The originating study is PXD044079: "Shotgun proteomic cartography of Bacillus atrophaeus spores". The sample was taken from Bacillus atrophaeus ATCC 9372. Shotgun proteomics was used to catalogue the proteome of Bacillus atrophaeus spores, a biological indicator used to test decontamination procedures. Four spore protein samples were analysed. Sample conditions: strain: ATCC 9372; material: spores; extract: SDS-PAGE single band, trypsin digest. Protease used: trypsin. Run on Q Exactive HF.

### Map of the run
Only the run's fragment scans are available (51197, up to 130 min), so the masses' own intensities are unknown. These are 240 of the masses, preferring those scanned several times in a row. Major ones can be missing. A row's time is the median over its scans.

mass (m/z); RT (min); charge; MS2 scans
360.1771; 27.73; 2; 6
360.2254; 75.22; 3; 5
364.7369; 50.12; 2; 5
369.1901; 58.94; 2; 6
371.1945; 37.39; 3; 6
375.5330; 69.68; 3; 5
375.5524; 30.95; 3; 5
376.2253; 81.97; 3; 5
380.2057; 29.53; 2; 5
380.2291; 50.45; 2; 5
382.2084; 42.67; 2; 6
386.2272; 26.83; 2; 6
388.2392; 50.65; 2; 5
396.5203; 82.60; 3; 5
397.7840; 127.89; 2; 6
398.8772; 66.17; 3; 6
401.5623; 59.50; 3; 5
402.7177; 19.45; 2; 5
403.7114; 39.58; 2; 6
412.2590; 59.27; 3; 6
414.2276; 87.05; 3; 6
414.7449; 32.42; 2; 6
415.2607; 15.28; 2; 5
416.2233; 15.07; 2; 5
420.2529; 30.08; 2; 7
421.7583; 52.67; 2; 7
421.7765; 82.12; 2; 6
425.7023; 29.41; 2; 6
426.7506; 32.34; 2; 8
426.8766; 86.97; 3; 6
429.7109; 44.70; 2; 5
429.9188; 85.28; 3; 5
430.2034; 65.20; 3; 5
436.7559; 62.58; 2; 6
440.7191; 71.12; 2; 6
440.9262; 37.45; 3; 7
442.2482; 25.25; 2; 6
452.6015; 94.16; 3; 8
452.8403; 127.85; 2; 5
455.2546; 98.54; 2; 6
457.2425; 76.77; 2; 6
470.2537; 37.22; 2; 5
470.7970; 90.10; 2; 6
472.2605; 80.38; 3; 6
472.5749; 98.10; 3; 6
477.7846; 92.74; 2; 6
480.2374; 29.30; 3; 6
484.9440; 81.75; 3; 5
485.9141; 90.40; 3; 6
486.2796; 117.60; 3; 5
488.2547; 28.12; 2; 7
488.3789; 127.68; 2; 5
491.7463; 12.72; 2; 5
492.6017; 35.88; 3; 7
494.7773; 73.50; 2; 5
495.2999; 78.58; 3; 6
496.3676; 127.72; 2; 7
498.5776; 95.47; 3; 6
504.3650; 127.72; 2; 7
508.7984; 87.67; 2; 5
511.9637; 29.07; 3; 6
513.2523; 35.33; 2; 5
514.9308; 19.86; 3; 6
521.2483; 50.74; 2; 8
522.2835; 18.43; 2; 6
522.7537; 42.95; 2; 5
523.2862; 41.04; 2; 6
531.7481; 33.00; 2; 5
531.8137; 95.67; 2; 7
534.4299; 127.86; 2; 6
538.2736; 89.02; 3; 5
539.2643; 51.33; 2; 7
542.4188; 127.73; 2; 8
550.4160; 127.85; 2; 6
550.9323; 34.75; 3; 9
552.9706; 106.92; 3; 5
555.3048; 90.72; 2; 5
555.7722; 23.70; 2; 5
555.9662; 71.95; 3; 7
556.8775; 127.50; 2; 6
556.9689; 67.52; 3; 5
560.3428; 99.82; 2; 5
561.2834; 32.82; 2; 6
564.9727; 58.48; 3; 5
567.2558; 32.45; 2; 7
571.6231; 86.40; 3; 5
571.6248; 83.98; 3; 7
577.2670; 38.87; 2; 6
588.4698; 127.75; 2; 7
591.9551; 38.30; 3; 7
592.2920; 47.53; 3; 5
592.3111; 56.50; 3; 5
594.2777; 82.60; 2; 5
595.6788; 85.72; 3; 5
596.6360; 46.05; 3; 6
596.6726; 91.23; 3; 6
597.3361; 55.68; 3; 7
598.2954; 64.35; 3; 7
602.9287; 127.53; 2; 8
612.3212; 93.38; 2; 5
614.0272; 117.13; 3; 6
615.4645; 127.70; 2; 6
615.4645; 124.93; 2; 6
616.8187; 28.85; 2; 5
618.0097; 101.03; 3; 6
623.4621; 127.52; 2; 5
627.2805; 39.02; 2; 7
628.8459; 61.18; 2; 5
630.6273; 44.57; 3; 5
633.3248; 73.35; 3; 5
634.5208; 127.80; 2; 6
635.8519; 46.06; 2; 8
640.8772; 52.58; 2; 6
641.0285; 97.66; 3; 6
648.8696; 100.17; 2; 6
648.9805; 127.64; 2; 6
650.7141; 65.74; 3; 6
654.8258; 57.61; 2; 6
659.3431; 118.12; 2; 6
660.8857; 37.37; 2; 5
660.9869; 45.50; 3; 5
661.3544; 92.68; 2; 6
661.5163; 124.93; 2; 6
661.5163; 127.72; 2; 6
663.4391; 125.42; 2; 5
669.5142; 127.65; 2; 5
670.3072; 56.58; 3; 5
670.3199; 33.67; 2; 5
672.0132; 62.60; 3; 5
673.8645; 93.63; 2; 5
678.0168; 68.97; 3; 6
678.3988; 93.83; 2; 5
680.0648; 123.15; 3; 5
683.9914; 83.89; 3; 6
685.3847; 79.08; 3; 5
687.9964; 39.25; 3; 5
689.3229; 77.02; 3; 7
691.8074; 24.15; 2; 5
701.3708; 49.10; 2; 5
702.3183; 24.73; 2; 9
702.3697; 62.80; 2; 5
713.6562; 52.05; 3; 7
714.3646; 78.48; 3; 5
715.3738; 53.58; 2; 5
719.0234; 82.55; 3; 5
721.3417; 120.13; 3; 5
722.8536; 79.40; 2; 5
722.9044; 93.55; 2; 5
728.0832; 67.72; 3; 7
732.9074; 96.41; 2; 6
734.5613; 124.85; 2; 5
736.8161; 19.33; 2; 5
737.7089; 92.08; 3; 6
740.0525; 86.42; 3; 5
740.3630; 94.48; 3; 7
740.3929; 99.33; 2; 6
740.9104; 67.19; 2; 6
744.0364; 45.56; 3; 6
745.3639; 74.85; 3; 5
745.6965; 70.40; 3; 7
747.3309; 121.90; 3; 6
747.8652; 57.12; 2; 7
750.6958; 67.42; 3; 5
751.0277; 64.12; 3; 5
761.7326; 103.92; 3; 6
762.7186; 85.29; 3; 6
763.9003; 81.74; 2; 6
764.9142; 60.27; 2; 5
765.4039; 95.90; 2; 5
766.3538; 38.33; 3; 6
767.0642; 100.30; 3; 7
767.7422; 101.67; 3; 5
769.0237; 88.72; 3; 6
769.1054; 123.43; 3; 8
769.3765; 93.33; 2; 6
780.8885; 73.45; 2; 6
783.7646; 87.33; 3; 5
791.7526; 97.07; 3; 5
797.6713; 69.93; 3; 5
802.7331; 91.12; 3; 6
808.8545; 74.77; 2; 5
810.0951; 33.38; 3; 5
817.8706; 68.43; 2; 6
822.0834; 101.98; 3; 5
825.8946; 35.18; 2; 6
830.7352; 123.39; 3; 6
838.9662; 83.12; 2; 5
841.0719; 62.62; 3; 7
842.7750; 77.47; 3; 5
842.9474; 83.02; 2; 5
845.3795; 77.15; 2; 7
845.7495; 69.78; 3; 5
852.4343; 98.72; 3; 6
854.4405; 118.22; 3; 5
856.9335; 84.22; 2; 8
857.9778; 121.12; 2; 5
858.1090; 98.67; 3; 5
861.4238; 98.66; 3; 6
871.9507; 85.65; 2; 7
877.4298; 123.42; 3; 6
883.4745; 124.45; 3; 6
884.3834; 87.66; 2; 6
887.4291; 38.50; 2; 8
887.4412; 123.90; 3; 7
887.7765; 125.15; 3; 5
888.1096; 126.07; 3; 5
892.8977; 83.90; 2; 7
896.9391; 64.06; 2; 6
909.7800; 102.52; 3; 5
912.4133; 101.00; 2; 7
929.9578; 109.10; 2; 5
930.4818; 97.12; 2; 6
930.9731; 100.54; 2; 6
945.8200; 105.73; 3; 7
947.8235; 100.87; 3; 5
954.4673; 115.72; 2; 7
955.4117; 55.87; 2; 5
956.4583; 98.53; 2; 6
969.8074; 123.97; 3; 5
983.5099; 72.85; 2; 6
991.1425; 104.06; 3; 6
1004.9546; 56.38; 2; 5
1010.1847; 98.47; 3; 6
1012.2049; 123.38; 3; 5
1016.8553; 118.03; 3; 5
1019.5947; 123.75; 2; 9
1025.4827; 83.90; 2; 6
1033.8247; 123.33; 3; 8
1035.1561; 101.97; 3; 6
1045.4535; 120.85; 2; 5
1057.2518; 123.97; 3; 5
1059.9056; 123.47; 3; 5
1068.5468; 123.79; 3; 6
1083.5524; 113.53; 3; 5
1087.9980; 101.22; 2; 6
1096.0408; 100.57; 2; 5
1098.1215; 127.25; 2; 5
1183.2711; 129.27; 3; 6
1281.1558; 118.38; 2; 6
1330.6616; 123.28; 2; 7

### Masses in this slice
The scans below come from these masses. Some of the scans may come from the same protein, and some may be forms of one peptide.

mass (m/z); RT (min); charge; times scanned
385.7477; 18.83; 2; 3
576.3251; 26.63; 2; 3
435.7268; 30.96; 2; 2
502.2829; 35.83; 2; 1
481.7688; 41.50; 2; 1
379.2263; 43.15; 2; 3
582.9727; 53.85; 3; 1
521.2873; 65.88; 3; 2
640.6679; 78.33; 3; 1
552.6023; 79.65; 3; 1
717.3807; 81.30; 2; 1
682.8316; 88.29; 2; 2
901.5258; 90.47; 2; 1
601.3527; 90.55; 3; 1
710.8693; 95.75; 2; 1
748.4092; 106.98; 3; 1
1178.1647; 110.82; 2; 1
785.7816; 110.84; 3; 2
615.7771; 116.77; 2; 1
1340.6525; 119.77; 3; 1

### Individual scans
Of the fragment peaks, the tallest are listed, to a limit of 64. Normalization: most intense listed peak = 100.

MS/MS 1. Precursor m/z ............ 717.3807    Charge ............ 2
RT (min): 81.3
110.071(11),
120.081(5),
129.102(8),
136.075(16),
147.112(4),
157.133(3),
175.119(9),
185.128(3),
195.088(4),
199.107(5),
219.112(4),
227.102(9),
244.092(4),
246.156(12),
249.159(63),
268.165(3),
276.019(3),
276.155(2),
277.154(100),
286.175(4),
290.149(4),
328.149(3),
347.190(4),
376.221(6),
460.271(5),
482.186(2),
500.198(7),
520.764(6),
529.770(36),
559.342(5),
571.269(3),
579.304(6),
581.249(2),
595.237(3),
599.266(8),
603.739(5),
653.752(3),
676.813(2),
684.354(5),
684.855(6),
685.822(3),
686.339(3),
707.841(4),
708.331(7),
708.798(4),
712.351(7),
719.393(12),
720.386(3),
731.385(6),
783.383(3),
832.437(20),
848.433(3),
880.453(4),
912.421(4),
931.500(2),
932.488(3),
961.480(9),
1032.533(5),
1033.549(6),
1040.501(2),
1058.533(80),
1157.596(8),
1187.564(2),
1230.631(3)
Candidate: IYVPETGDVIAEK
How sure: secure
From: serine-type D-Ala-D-Ala carboxypeptidase (BATR1942_20790, A0ABN3ZKG2)
Annotated peaks:
129.102  y1-H2O
136.075  immonium Y
147.112  y1
157.133  int. IA-CO
185.128  int. IA
199.107  int. PE-CO
227.102  int. PE
249.159  a2
276.155  y2
277.154  b2
328.149  int. PET
347.190  y3
376.221  b3
460.271  y4
500.198  int. PETGD
520.764  y10-H2O++
529.770  y10++
559.342  y5
579.304  y11++
599.266  int. PETGDV
731.385  y7
832.437  y8
961.480  y9
1058.533  y10
1157.596  y11

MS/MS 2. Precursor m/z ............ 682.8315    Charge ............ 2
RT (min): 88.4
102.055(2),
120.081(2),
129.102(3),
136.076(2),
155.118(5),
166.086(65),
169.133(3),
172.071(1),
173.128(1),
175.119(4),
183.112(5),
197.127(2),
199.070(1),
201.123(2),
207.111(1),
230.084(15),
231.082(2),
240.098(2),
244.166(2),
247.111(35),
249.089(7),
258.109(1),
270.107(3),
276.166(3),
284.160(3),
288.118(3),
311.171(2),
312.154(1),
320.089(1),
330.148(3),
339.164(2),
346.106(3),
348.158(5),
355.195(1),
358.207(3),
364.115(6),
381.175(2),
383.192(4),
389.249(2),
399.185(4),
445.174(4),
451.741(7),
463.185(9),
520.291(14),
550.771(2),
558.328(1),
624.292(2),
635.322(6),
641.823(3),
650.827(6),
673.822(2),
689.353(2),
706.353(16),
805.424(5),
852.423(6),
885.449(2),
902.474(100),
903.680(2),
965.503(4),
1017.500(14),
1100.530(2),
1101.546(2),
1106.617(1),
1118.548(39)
Candidate: VM(ox)TDPVADMLTR
How sure: secure
From: Small ribosomal subunit protein uS8 (rpsH, A0ABM5M3R0)
Annotated peaks:
169.133  int. PV-CO
175.119  y1
183.112  b2-CH4SO
197.127  int. PV
247.111  b2
249.089  int. M(ox)T
276.166  y2
284.160  b3-CH4SO
312.154  int. DPV
330.148  b3-H2O
346.106  int. M(ox)TD-H2O
348.158  b3
364.115  int. M(ox)TD
383.192  int. DPVA
389.249  y3
399.185  b4-CH4SO
445.174  b4-H2O
451.741  y8++
463.185  b4
520.291  y4
550.771  y10-H2O++
624.292  y11-H2O++
635.322  y5
650.827  precursor-CH4SO++
673.822  precursor-H2O++
706.353  y6
805.424  y7
885.449  y8-NH3
902.474  y8
1017.500  y9
1100.530  y10-H2O
1118.548  y10

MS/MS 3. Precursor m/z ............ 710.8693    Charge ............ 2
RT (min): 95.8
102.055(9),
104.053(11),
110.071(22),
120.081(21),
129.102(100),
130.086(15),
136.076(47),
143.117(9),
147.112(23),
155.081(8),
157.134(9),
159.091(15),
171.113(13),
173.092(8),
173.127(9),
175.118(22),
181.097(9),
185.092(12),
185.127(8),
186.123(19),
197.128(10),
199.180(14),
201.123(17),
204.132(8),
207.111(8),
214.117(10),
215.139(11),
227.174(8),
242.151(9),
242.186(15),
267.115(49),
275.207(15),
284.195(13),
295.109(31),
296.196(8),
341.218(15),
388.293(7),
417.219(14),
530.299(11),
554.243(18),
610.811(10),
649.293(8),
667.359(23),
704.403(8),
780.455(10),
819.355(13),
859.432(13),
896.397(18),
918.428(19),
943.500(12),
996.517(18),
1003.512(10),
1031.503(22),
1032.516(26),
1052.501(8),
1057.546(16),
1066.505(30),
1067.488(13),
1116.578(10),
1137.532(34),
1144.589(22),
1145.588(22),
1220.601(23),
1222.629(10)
Candidate: IGIAGLENVYEDK
How sure: secure
From: serine-type D-Ala-D-Ala carboxypeptidase (BATR1942_20790, A0ABN3ZKG2)
Annotated peaks:
102.055  immonium E
129.102  y1-H2O
130.086  y1-NH3
136.076  immonium Y
143.117  a2
147.112  y1
171.113  b2
242.151  int. GIA
284.195  b3
554.243  y4
896.397  y7
1066.505  y9
1137.532  y10

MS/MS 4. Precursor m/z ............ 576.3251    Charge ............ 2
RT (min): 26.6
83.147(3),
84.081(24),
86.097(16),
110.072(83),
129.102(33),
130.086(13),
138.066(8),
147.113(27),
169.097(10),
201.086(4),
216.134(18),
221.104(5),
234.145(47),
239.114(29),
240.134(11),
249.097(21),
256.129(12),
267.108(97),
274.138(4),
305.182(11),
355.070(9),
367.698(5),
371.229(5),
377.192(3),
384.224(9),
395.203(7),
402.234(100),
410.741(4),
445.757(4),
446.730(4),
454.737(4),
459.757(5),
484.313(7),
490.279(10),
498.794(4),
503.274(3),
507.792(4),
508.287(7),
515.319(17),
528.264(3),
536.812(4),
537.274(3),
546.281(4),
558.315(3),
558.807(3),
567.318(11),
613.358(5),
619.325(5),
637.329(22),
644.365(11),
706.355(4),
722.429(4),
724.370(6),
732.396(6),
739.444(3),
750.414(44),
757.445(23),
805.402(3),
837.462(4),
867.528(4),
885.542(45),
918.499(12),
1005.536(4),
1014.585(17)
Candidate: HEKLEIPASK
How sure: secure
From: Small ribosomal subunit protein uS8 (rpsH, A0ABM5M3R0)
Annotated peaks:
84.081  immonium K-NH3
86.097  immonium L/I
110.072  immonium H
129.102  y1-H2O
130.086  y1-NH3
147.113  y1
169.097  int. PA
216.134  y2-H2O
234.145  y2
239.114  a2
249.097  b2-H2O
256.129  int. PAS
267.108  b2
305.182  y3
371.229  int. EKL
377.192  b3-H2O
384.224  y4-H2O
395.203  b3
402.234  y4
459.757  b8++
484.313  int. KLEI
490.279  b4-H2O
498.794  y9-H2O++
503.274  b9++
507.792  y9++
508.287  b4
515.319  y5
567.318  precursor-H2O++
619.325  b5-H2O
637.329  b5
644.365  y6
732.396  b6-H2O
739.444  y7-H2O
750.414  b6
757.445  y7
867.528  y8-H2O
885.542  y8
918.499  b8
1005.536  b9
1014.585  y9

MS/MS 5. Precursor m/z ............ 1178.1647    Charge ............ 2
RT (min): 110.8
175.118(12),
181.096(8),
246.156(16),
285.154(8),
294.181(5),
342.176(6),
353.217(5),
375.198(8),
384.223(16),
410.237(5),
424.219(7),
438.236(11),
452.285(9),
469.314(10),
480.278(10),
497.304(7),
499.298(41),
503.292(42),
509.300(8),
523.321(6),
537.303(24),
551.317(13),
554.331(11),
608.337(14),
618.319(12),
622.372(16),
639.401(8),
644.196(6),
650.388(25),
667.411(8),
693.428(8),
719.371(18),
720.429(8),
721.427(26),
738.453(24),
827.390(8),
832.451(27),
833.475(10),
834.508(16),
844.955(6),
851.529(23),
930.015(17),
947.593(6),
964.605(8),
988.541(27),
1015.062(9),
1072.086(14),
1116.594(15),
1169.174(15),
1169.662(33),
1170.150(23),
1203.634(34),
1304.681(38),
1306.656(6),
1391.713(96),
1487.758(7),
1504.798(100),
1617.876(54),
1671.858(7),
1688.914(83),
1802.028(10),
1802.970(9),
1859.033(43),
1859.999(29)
Candidate: VLNGLGIAILSTSQGVLTDKEAR
How sure: secure
From: Small ribosomal subunit protein uS8 (rpsH, A0ABM5M3R0)
Annotated peaks:
175.118  y1
246.156  y2
285.154  int. LNG
342.176  int. NGLG
375.198  y3
384.223  b4
469.314  a5
480.278  b5-NH3
497.304  b5
503.292  y4
537.303  b6-NH3
554.331  b6
618.319  y5
650.388  b7-NH3
667.411  b7
719.371  y6
720.429  b8-H2O
721.427  b8-NH3
738.453  b8
832.451  y7
834.508  b9-NH3
844.955  y16++
851.529  b9
930.015  y18++
947.593  b10-NH3
964.605  b10
988.541  y9
1015.062  y20++
1072.086  y21++
1116.594  y10
1169.174  precursor-H2O++
1169.662  precursor-NH3++
1203.634  y11
1304.681  y12
1391.713  y13
1487.758  y14-NH3
1504.798  y14
1617.876  y15
1688.914  y16
1859.033  y18

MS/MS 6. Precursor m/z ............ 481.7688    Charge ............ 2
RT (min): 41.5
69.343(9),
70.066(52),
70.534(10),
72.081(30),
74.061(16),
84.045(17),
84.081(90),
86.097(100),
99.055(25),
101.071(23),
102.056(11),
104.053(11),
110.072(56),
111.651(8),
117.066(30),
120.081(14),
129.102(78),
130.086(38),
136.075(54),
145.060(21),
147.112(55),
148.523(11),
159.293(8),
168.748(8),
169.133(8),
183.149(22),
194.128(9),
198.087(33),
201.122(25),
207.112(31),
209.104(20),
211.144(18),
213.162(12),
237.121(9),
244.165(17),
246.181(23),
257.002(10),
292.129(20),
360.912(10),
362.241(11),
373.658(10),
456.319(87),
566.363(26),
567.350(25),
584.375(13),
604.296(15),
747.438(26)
Candidate: GSAYQPIVK
How sure: secure
From: serine-type D-Ala-D-Ala carboxypeptidase (BATR1942_20790, A0ABN3ZKG2)
Annotated peaks:
70.066  immonium P
72.081  immonium V
84.045  immonium Q-NH3
84.081  immonium K-NH3
86.097  immonium L/I
101.071  immonium Q
117.066  a2
129.102  y1-H2O
130.086  y1-NH3
136.075  immonium Y
145.060  b2
147.112  y1
183.149  int. PI-CO
198.087  b3-H2O
211.144  int. PI
246.181  y2
292.129  int. YQ
456.319  y4
567.350  y5-NH3
584.375  y5
747.438  y6

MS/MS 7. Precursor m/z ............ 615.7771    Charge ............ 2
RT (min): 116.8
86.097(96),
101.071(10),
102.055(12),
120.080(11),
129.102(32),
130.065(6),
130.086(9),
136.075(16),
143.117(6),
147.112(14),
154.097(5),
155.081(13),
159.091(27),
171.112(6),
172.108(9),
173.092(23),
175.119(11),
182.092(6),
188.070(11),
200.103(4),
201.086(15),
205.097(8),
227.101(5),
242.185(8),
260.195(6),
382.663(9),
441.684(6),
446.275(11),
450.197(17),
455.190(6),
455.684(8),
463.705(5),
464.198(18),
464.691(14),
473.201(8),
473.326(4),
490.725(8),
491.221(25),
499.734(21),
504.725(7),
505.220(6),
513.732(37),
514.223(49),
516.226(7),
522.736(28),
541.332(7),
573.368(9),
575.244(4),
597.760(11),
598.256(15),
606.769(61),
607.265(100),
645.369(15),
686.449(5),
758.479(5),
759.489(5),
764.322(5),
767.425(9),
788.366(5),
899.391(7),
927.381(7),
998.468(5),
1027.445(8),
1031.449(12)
Candidate: unassigned

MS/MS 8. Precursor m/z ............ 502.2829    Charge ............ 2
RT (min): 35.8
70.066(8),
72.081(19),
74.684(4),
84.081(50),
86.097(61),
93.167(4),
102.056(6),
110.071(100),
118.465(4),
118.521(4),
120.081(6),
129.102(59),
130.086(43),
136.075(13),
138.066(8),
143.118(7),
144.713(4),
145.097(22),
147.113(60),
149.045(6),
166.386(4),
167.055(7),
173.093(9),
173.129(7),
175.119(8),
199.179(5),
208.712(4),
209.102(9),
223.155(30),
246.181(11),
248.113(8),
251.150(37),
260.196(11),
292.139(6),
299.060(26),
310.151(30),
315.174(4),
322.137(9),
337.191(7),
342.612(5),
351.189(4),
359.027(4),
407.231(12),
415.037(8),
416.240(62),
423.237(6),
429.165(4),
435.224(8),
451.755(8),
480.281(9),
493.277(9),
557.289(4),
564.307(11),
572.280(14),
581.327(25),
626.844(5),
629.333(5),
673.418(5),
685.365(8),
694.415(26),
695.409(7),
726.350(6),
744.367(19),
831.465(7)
Candidate: TAHLTGYIK
How sure: secure
From: serine-type D-Ala-D-Ala carboxypeptidase (BATR1942_20790, A0ABN3ZKG2)
Annotated peaks:
84.081  immonium K-NH3
86.097  immonium L/I
110.071  immonium H
129.102  y1-H2O
130.086  y1-NH3
136.075  immonium Y
145.097  a2
147.113  y1
173.093  b2
209.102  int. AH
223.155  int. HL-CO
251.150  int. HL
260.196  y2
292.139  b3-H2O
310.151  b3
322.137  int. TGY
407.231  y7-H2O++
416.240  y7++
423.237  b4
435.224  int. LTGY
451.755  y8++
480.281  y4
493.277  precursor-H2O++
564.307  y5-NH3
581.327  y5
694.415  y6
726.350  b7-H2O
744.367  b7
831.465  y7

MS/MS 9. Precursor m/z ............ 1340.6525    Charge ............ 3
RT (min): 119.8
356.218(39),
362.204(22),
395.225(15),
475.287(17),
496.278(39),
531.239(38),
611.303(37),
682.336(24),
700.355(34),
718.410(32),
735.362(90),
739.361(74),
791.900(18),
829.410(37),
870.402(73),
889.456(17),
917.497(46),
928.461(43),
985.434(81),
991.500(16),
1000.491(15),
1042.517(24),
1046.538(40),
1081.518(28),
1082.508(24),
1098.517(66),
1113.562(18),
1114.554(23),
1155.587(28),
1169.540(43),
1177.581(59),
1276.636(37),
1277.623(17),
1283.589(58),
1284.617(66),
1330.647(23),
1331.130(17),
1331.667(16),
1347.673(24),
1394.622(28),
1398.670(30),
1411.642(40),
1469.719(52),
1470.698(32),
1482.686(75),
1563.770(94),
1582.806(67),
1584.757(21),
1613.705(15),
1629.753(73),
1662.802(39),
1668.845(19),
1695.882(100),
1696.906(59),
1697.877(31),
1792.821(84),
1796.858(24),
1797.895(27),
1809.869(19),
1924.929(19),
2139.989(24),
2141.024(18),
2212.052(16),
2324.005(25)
Candidate: VSERLDEVNLENALITSDNIYFAQNALDMGADTFTK isolated at M+2
How sure: secure
From: serine-type D-Ala-D-Ala carboxypeptidase (BATR1942_20790, A0ABN3ZKG2)
Annotated peaks:
395.225  y3
496.278  y4
611.303  y5
682.336  y6
700.355  b6
735.362  b13++
739.361  y7
791.900  b14++
829.410  b7
870.402  y8
928.461  b8
985.434  y9
991.500  b18-NH3++
1042.517  b9
1098.517  y10
1113.562  b20++
1155.587  b10
1169.540  y11
1283.589  y12
1284.617  b11
1394.622  y13-NH3
1398.670  b12
1411.642  y13
1469.719  b13
1482.686  y14
1582.806  b14
1629.753  y15
1695.882  b15
1792.821  y16

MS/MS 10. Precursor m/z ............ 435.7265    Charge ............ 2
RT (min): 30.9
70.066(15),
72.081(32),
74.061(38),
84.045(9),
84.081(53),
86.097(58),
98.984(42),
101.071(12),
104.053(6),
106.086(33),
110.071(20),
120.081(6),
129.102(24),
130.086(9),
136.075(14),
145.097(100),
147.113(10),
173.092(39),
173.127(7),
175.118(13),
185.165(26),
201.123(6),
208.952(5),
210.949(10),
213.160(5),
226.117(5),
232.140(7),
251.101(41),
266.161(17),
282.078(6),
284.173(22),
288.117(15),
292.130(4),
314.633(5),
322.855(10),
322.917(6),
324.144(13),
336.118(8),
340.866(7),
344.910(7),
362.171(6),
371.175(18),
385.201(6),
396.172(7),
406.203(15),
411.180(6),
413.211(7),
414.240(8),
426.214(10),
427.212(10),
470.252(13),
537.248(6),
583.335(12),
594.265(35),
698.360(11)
Candidate: TADIWHK
How sure: secure
From: serine-type D-Ala-D-Ala carboxypeptidase (BATR1942_20790, A0ABN3ZKG2)
Annotated peaks:
74.061  a1
84.081  immonium K-NH3
86.097  immonium L/I
110.071  immonium H
129.102  y1-H2O
130.086  y1-NH3
145.097  a2
147.113  y1
173.092  b2
266.161  y2-H2O
284.173  y2
288.117  b3
385.201  y6++
427.212  precursor-NH3++
470.252  y3
583.335  y4
698.360  y5

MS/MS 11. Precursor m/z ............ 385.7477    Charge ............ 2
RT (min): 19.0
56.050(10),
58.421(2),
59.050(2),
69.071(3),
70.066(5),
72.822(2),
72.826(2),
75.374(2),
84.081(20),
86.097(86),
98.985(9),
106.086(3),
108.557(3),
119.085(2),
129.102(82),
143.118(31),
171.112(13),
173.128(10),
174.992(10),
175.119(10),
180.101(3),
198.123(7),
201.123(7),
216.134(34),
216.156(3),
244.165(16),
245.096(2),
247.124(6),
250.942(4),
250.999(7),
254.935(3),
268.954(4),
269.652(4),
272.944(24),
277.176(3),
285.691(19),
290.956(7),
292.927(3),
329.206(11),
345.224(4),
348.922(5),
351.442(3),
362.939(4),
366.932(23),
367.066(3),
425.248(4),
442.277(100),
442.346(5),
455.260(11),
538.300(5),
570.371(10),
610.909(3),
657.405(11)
Candidate: ISKPGLR
How sure: secure
From: Small ribosomal subunit protein uS8 (rpsH, A0ABM5M3R0)
Annotated peaks:
70.066  immonium P
84.081  immonium K-NH3
86.097  immonium L/I
143.118  int. GL-CO
171.112  int. GL
173.128  a2
175.119  y1
198.123  int. SK-H2O
201.123  b2
216.134  int. SK
277.176  y5-NH3++
285.691  y5++
329.206  y6++
345.224  y3
425.248  y4-NH3
442.277  y4
570.371  y5
657.405  y6

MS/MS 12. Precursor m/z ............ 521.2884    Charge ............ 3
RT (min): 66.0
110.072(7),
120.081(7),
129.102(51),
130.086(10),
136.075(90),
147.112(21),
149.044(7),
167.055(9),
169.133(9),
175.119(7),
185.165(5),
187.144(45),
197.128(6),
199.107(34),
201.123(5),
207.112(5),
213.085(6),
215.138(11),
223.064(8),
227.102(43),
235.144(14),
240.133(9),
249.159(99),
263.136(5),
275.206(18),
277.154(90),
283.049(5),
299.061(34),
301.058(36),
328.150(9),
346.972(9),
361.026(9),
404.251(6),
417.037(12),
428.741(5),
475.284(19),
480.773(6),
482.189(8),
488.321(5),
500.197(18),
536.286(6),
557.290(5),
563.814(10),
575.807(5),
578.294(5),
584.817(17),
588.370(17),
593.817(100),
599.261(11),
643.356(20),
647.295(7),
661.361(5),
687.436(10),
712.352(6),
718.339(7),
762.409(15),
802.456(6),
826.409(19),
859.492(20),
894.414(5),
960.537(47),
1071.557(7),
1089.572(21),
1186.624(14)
Compared with scan 1, this peptide measures about 128.10 Da heavier. Shared peaks include scan 1's b2 and y1. Shifted by that mass: that scan's y2 to 404.251 (y3 here), y3 to 475.284 (y4 here), y4 to 588.370 (y5 here), y5 to 687.436 (y6 here), y7 to 859.492 (y8 here).
Candidate: IYVPETGDVIAEKK
How sure: secure
From: serine-type D-Ala-D-Ala carboxypeptidase (BATR1942_20790, A0ABN3ZKG2)
Annotated peaks:
129.102  y1-H2O
130.086  y1-NH3
136.075  immonium Y
147.112  y1
169.133  int. VP-CO
197.128  int. VP
199.107  int. PE-CO
227.102  int. PE
235.144  int. YV-CO
249.159  a2
263.136  int. YV
275.206  y2
277.154  b2
328.150  int. PET
404.251  y3
475.284  y4
480.773  y9++
500.197  int. PETGD
536.286  y10-H2O++
584.817  y11-H2O++
588.370  y5
593.817  y11++
599.261  int. PETGDV
643.356  y12++
687.436  y6
802.456  y7
859.492  y8
960.537  y9
1071.557  y10-H2O
1089.572  y10
1186.624  y11

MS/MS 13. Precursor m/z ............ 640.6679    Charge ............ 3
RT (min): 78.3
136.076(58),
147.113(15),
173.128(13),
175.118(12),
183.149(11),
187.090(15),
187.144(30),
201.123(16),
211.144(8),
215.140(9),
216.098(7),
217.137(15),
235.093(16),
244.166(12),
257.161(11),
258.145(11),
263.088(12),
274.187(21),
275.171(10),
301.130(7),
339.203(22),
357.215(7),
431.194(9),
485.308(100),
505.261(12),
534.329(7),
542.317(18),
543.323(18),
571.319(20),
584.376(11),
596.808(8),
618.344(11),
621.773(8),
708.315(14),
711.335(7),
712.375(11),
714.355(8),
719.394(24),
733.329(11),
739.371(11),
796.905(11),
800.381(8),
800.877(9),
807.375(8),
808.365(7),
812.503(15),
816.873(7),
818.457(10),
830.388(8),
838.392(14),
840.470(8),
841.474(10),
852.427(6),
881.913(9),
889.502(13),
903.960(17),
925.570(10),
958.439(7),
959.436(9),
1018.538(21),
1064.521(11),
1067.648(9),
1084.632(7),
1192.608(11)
Candidate: LSQNWVKDDSYVPLQK
How sure: secure
From: serine-type D-Ala-D-Ala carboxypeptidase (BATR1942_20790, A0ABN3ZKG2)
Annotated peaks:
136.076  immonium Y
147.113  y1
173.128  a2
201.123  b2
257.161  y2-H2O
258.145  y2-NH3
275.171  y2
339.203  int. PLQ
485.308  y4
584.376  y5
596.808  y10++
711.335  b6-NH3
903.960  y15++
1064.521  y9
1192.608  y10

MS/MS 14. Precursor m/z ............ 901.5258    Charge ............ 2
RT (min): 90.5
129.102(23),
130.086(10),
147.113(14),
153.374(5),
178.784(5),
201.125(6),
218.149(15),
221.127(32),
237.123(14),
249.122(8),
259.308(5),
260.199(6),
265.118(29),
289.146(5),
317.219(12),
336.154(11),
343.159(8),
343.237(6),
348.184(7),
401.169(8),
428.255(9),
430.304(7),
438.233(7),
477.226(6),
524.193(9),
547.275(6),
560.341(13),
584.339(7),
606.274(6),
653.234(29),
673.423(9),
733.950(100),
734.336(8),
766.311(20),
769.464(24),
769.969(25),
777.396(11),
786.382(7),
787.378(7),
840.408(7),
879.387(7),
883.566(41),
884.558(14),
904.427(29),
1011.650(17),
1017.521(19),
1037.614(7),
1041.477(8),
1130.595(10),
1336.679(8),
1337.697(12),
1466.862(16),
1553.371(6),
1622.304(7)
Candidate: TYAPGSTIKPITAAIGLK
How sure: secure
From: serine-type D-Ala-D-Ala carboxypeptidase (BATR1942_20790, A0ABN3ZKG2)
Annotated peaks:
129.102  y1-H2O
130.086  y1-NH3
147.113  y1
237.123  a2
260.199  y2
265.118  b2
317.219  y3
336.154  b3
343.159  int. PGST
430.304  y4
584.339  int. PGSTIK
673.423  y7
733.950  y15++
769.464  y16++
769.969  y16++ iso1
883.566  y9
1011.650  y10

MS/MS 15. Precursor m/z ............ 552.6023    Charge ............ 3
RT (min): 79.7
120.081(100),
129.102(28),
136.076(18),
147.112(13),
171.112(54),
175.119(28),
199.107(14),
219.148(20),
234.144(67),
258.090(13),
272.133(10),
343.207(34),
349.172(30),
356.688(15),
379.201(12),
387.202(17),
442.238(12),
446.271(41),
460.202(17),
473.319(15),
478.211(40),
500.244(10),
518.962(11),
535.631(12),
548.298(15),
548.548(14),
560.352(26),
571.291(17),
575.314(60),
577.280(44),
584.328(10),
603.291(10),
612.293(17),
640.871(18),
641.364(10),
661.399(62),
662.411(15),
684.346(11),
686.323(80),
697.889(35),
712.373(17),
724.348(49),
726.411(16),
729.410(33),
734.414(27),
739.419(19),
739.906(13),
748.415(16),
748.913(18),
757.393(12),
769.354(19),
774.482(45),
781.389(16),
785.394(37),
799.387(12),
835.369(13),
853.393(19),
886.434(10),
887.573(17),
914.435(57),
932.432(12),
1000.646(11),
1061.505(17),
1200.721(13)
Candidate: EGFVRDVEFVEDSK
How sure: secure
From: Small ribosomal subunit protein uS8 (rpsH, A0ABM5M3R0)
Annotated peaks:
120.081  immonium F
129.102  y1-H2O
147.112  y1
234.144  y2
272.133  int. RD
349.172  y3
460.202  y4-H2O
478.211  y4
500.244  int. RDVE
571.291  b5-H2O
577.280  y5
603.291  y10-H2O++
612.293  y10++
686.323  b6-H2O
724.348  y6
785.394  b7-H2O
835.369  y7-H2O
853.393  y7
914.435  b8-H2O
932.432  b8
1061.505  b9-H2O
Looks chimeric with: TPPC(cam)AELIITSGIKR, 3+, precursor 552.64. Ions: y1 175.119, b2 199.107, y4 473.319, y5 560.352, y6 661.399, b7 769.354, y7 774.482, y9 1000.646, y11 1200.721

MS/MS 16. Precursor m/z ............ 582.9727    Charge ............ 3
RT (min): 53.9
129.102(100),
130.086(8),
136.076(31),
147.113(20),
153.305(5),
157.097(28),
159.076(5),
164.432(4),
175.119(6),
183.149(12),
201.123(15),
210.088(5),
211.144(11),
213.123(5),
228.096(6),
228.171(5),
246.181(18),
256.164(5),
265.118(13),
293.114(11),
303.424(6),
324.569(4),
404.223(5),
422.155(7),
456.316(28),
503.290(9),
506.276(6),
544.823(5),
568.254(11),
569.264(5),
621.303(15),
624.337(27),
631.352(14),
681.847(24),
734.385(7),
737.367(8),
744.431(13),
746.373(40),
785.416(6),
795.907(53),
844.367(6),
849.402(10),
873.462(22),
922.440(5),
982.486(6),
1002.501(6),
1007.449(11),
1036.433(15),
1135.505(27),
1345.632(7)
Compared with scan 6, the neutral mass is about 784.37 Da heavier. The peaks in common include that scan's y1, y2 and y4.
Candidate: GVVEDERGSAYQPIVK
How sure: probable
From: serine-type D-Ala-D-Ala carboxypeptidase (BATR1942_20790, A0ABN3ZKG2)
Annotated peaks:
129.102  a2
130.086  y1-NH3
136.076  immonium Y
147.113  y1
157.097  b2
159.076  int. SA
183.149  int. PI-CO
211.144  int. PI
228.171  a3
246.181  y2
256.164  b3
456.316  y4
624.337  y11++
681.847  y12++
737.367  y13-H2O++
746.373  y13++
795.907  y14++

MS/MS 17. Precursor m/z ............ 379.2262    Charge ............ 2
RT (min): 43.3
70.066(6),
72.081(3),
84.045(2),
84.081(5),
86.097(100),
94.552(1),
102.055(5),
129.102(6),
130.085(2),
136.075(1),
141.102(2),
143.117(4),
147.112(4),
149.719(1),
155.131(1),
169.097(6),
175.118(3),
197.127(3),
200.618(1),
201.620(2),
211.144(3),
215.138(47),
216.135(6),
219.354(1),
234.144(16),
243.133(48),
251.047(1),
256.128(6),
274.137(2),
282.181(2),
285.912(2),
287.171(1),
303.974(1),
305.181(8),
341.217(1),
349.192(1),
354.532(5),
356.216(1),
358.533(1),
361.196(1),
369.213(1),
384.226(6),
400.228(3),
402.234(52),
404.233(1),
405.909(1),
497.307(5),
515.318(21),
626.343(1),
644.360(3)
Candidate: LEIPASK
How sure: uncertain
Alternative assignments: IEIPASK [uncertain]
Mass alone cannot separate the I and L versions.
From: Small ribosomal subunit protein uS8 (rpsH, A0ABM5M3R0)
Annotated peaks, taking the likeliest candidate:
70.066  immonium P
84.045  immonium E-H2O
84.081  immonium K-NH3
86.097  immonium L/I
102.055  immonium E
129.102  y1-H2O
130.085  y1-NH3
141.102  int. PA-CO
147.112  y1
169.097  int. PA
201.620  y4++
211.144  int. IP
215.138  a2
216.135  y2-H2O
234.144  y2
243.133  b2
256.128  int. PAS
282.181  int. IPA
287.171  y3-H2O
305.181  y3
356.216  b3
369.213  int. IPAS
384.226  y4-H2O
402.234  y4
497.307  y5-H2O
515.318  y5
626.343  y6-H2O
644.360  y6

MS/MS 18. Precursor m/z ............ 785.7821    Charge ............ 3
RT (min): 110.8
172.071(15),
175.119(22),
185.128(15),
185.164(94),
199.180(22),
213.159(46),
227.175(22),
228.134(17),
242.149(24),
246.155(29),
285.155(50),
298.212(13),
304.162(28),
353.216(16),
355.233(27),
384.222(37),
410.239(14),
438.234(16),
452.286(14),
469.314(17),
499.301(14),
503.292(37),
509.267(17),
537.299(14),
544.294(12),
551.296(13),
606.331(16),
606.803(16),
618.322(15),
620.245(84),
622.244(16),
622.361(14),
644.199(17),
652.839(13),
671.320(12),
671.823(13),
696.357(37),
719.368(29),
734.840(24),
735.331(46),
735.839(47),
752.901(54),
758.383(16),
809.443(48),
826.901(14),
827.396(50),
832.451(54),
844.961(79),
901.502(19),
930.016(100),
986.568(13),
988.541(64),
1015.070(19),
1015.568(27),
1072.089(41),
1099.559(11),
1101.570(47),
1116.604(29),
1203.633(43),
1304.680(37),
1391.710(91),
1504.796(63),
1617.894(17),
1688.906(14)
The same neutral mass as scan 5, at another charge and at about the same time. Recurring here: that scan's y12, y13, y14, y16, y16++, y18++, y20++ and y21++.
Candidate: VLNGLGIAILSTSQGVLTDKEAR
How sure: secure
From: Small ribosomal subunit protein uS8 (rpsH, A0ABM5M3R0)
Annotated peaks:
172.071  int. NG
175.119  y1
185.128  int. IA
185.164  a2
199.180  int. IL-CO
213.159  b2
227.175  int. IL
228.134  int. LN
242.149  int. GIA
246.155  y2
285.155  int. LNG
298.212  int. IAI
355.233  int. LGIA
384.222  b4
503.292  y4
537.299  b6-NH3
618.322  y5
652.839  y12++
696.357  y13++
719.368  y6
752.901  y14++
809.443  y15++
832.451  y7
844.961  y16++
901.502  y17++
930.016  y18++
988.541  y9
1015.070  y20++
1015.568  y20++ iso1
1072.089  y21++
1116.604  y10
1203.633  y11
1304.680  y12
1391.710  y13
1504.796  y14
1688.906  y16

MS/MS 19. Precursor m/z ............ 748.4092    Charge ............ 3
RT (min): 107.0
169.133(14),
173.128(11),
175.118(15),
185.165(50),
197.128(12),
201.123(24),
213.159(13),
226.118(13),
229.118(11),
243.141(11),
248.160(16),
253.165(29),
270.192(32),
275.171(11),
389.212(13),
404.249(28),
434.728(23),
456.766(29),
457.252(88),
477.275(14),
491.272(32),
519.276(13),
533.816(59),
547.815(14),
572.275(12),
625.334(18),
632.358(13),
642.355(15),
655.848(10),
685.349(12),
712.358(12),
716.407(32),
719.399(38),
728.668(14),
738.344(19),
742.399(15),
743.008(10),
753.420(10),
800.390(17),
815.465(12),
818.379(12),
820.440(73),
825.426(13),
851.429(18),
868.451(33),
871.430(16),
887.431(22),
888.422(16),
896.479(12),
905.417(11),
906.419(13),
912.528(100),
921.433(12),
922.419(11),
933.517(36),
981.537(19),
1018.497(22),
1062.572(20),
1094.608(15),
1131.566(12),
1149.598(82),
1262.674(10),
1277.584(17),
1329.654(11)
Candidate: IRPEEKDLISELTSLDGVTK
How sure: secure
From: serine-type D-Ala-D-Ala carboxypeptidase (BATR1942_20790, A0ABN3ZKG2)
Annotated peaks:
173.128  int. IS-CO
175.118  b3-H2O++
201.123  int. IS
229.118  int. DL
248.160  y2
253.165  b2-NH3
270.192  b2
404.249  y4
434.728  b7++
491.272  b8++
519.276  y5
547.815  b9++
625.334  b5
632.358  y6
655.848  b11++
719.399  y7
742.399  precursor-H2O+++
753.420  b6
820.440  y8
851.429  b7-NH3
868.451  b7
933.517  y9
981.537  b8
1062.572  y10
1094.608  b9
1149.598  y11
1262.674  y12

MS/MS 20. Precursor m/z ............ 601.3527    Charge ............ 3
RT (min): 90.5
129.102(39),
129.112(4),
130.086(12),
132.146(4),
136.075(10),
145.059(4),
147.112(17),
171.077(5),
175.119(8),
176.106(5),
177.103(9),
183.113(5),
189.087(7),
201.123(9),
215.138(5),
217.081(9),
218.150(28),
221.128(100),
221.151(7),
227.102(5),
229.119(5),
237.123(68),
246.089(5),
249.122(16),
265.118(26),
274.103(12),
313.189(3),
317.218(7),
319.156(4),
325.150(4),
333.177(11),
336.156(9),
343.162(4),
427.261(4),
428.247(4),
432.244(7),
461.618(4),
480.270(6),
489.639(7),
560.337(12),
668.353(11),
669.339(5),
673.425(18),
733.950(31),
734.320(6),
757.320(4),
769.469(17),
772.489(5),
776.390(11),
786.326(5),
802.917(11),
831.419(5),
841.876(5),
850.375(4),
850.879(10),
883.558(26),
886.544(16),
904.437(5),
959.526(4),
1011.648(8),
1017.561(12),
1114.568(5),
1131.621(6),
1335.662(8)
The same neutral mass as scan 14, at another charge and at about the same time. Recurring here: scan 14's b3, y1, y3, y7, y9, y10, y15++ and y16++.
Candidate: TYAPGSTIKPITAAIGLK
How sure: probable
From: serine-type D-Ala-D-Ala carboxypeptidase (BATR1942_20790, A0ABN3ZKG2)
Annotated peaks:
129.102  y1-H2O
130.086  y1-NH3
136.075  immonium Y
147.112  y1
237.123  a2
265.118  b2
313.189  int. AAIG
317.218  y3
336.156  b3
343.162  int. PGST
489.639  y15+++
673.425  y7
733.950  y15++
769.469  y16++
883.558  y9
1011.648  y10
Looks chimeric with: TFSEGFNMNVIKVDAK, 3+, precursor 600.64. Ions: y2 218.150, b2 249.122, y3 333.177, y4 432.244, y5 560.337, y7 772.489, y10 1131.621

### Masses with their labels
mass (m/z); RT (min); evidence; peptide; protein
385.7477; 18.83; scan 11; ISKPGLR; rpsH
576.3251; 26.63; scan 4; HEKLEIPASK; rpsH
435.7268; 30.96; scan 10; TADIWHK; serine-type D-Ala-D-Ala carboxypeptidase (A0ABN3ZKG2)
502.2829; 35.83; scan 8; TAHLTGYIK; serine-type D-Ala-D-Ala carboxypeptidase (A0ABN3ZKG2)
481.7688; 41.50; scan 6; GSAYQPIVK; serine-type D-Ala-D-Ala carboxypeptidase (A0ABN3ZKG2)
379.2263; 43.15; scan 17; LEIPASK (I or L uncertain); rpsH
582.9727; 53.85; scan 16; GVVEDERGSAYQPIVK; serine-type D-Ala-D-Ala carboxypeptidase (A0ABN3ZKG2)
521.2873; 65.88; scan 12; IYVPETGDVIAEKK; serine-type D-Ala-D-Ala carboxypeptidase (A0ABN3ZKG2)
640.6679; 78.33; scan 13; LSQNWVKDDSYVPLQK; serine-type D-Ala-D-Ala carboxypeptidase (A0ABN3ZKG2)
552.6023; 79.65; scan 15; EGFVRDVEFVEDSK; rpsH
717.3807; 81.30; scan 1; IYVPETGDVIAEK; serine-type D-Ala-D-Ala carboxypeptidase (A0ABN3ZKG2)
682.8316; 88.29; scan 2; VM(ox)TDPVADMLTR; rpsH
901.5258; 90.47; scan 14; TYAPGSTIKPITAAIGLK; serine-type D-Ala-D-Ala carboxypeptidase (A0ABN3ZKG2)
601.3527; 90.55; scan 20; TYAPGSTIKPITAAIGLK; serine-type D-Ala-D-Ala carboxypeptidase (A0ABN3ZKG2)
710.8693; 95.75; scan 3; IGIAGLENVYEDK; serine-type D-Ala-D-Ala carboxypeptidase (A0ABN3ZKG2)
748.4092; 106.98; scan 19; IRPEEKDLISELTSLDGVTK; serine-type D-Ala-D-Ala carboxypeptidase (A0ABN3ZKG2)
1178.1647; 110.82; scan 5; VLNGLGIAILSTSQGVLTDKEAR; rpsH
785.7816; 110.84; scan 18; VLNGLGIAILSTSQGVLTDKEAR; rpsH
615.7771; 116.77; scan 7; unknown; -
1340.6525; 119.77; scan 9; VSERLDEVNLENALITSDNIYFAQNALDMGADTFTK isolated at M+2; serine-type D-Ala-D-Ala carboxypeptidase (A0ABN3ZKG2)

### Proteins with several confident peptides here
- Scans 1, 3, 6, 8, 9, 10, 12, 13, 14, 16, 19 and 20: 11 peptides of serine-type D-Ala-D-Ala carboxypeptidase (BATR1942_20790, A0ABN3ZKG2). These scans cover residues 207-242, 256-264, 285-297, 306-319, 400-417, 448-483, 558-564 and 581-596 of its 662 residues.
- Scans 2, 4, 5, 11, 15, 17 and 18: 6 peptides of Small ribosomal subunit protein uS8 (rpsH, A0ABM5M3R0). These scans cover residues 2-13, 22-31, 43-56, 80-86 and 97-119 of its 132 residues.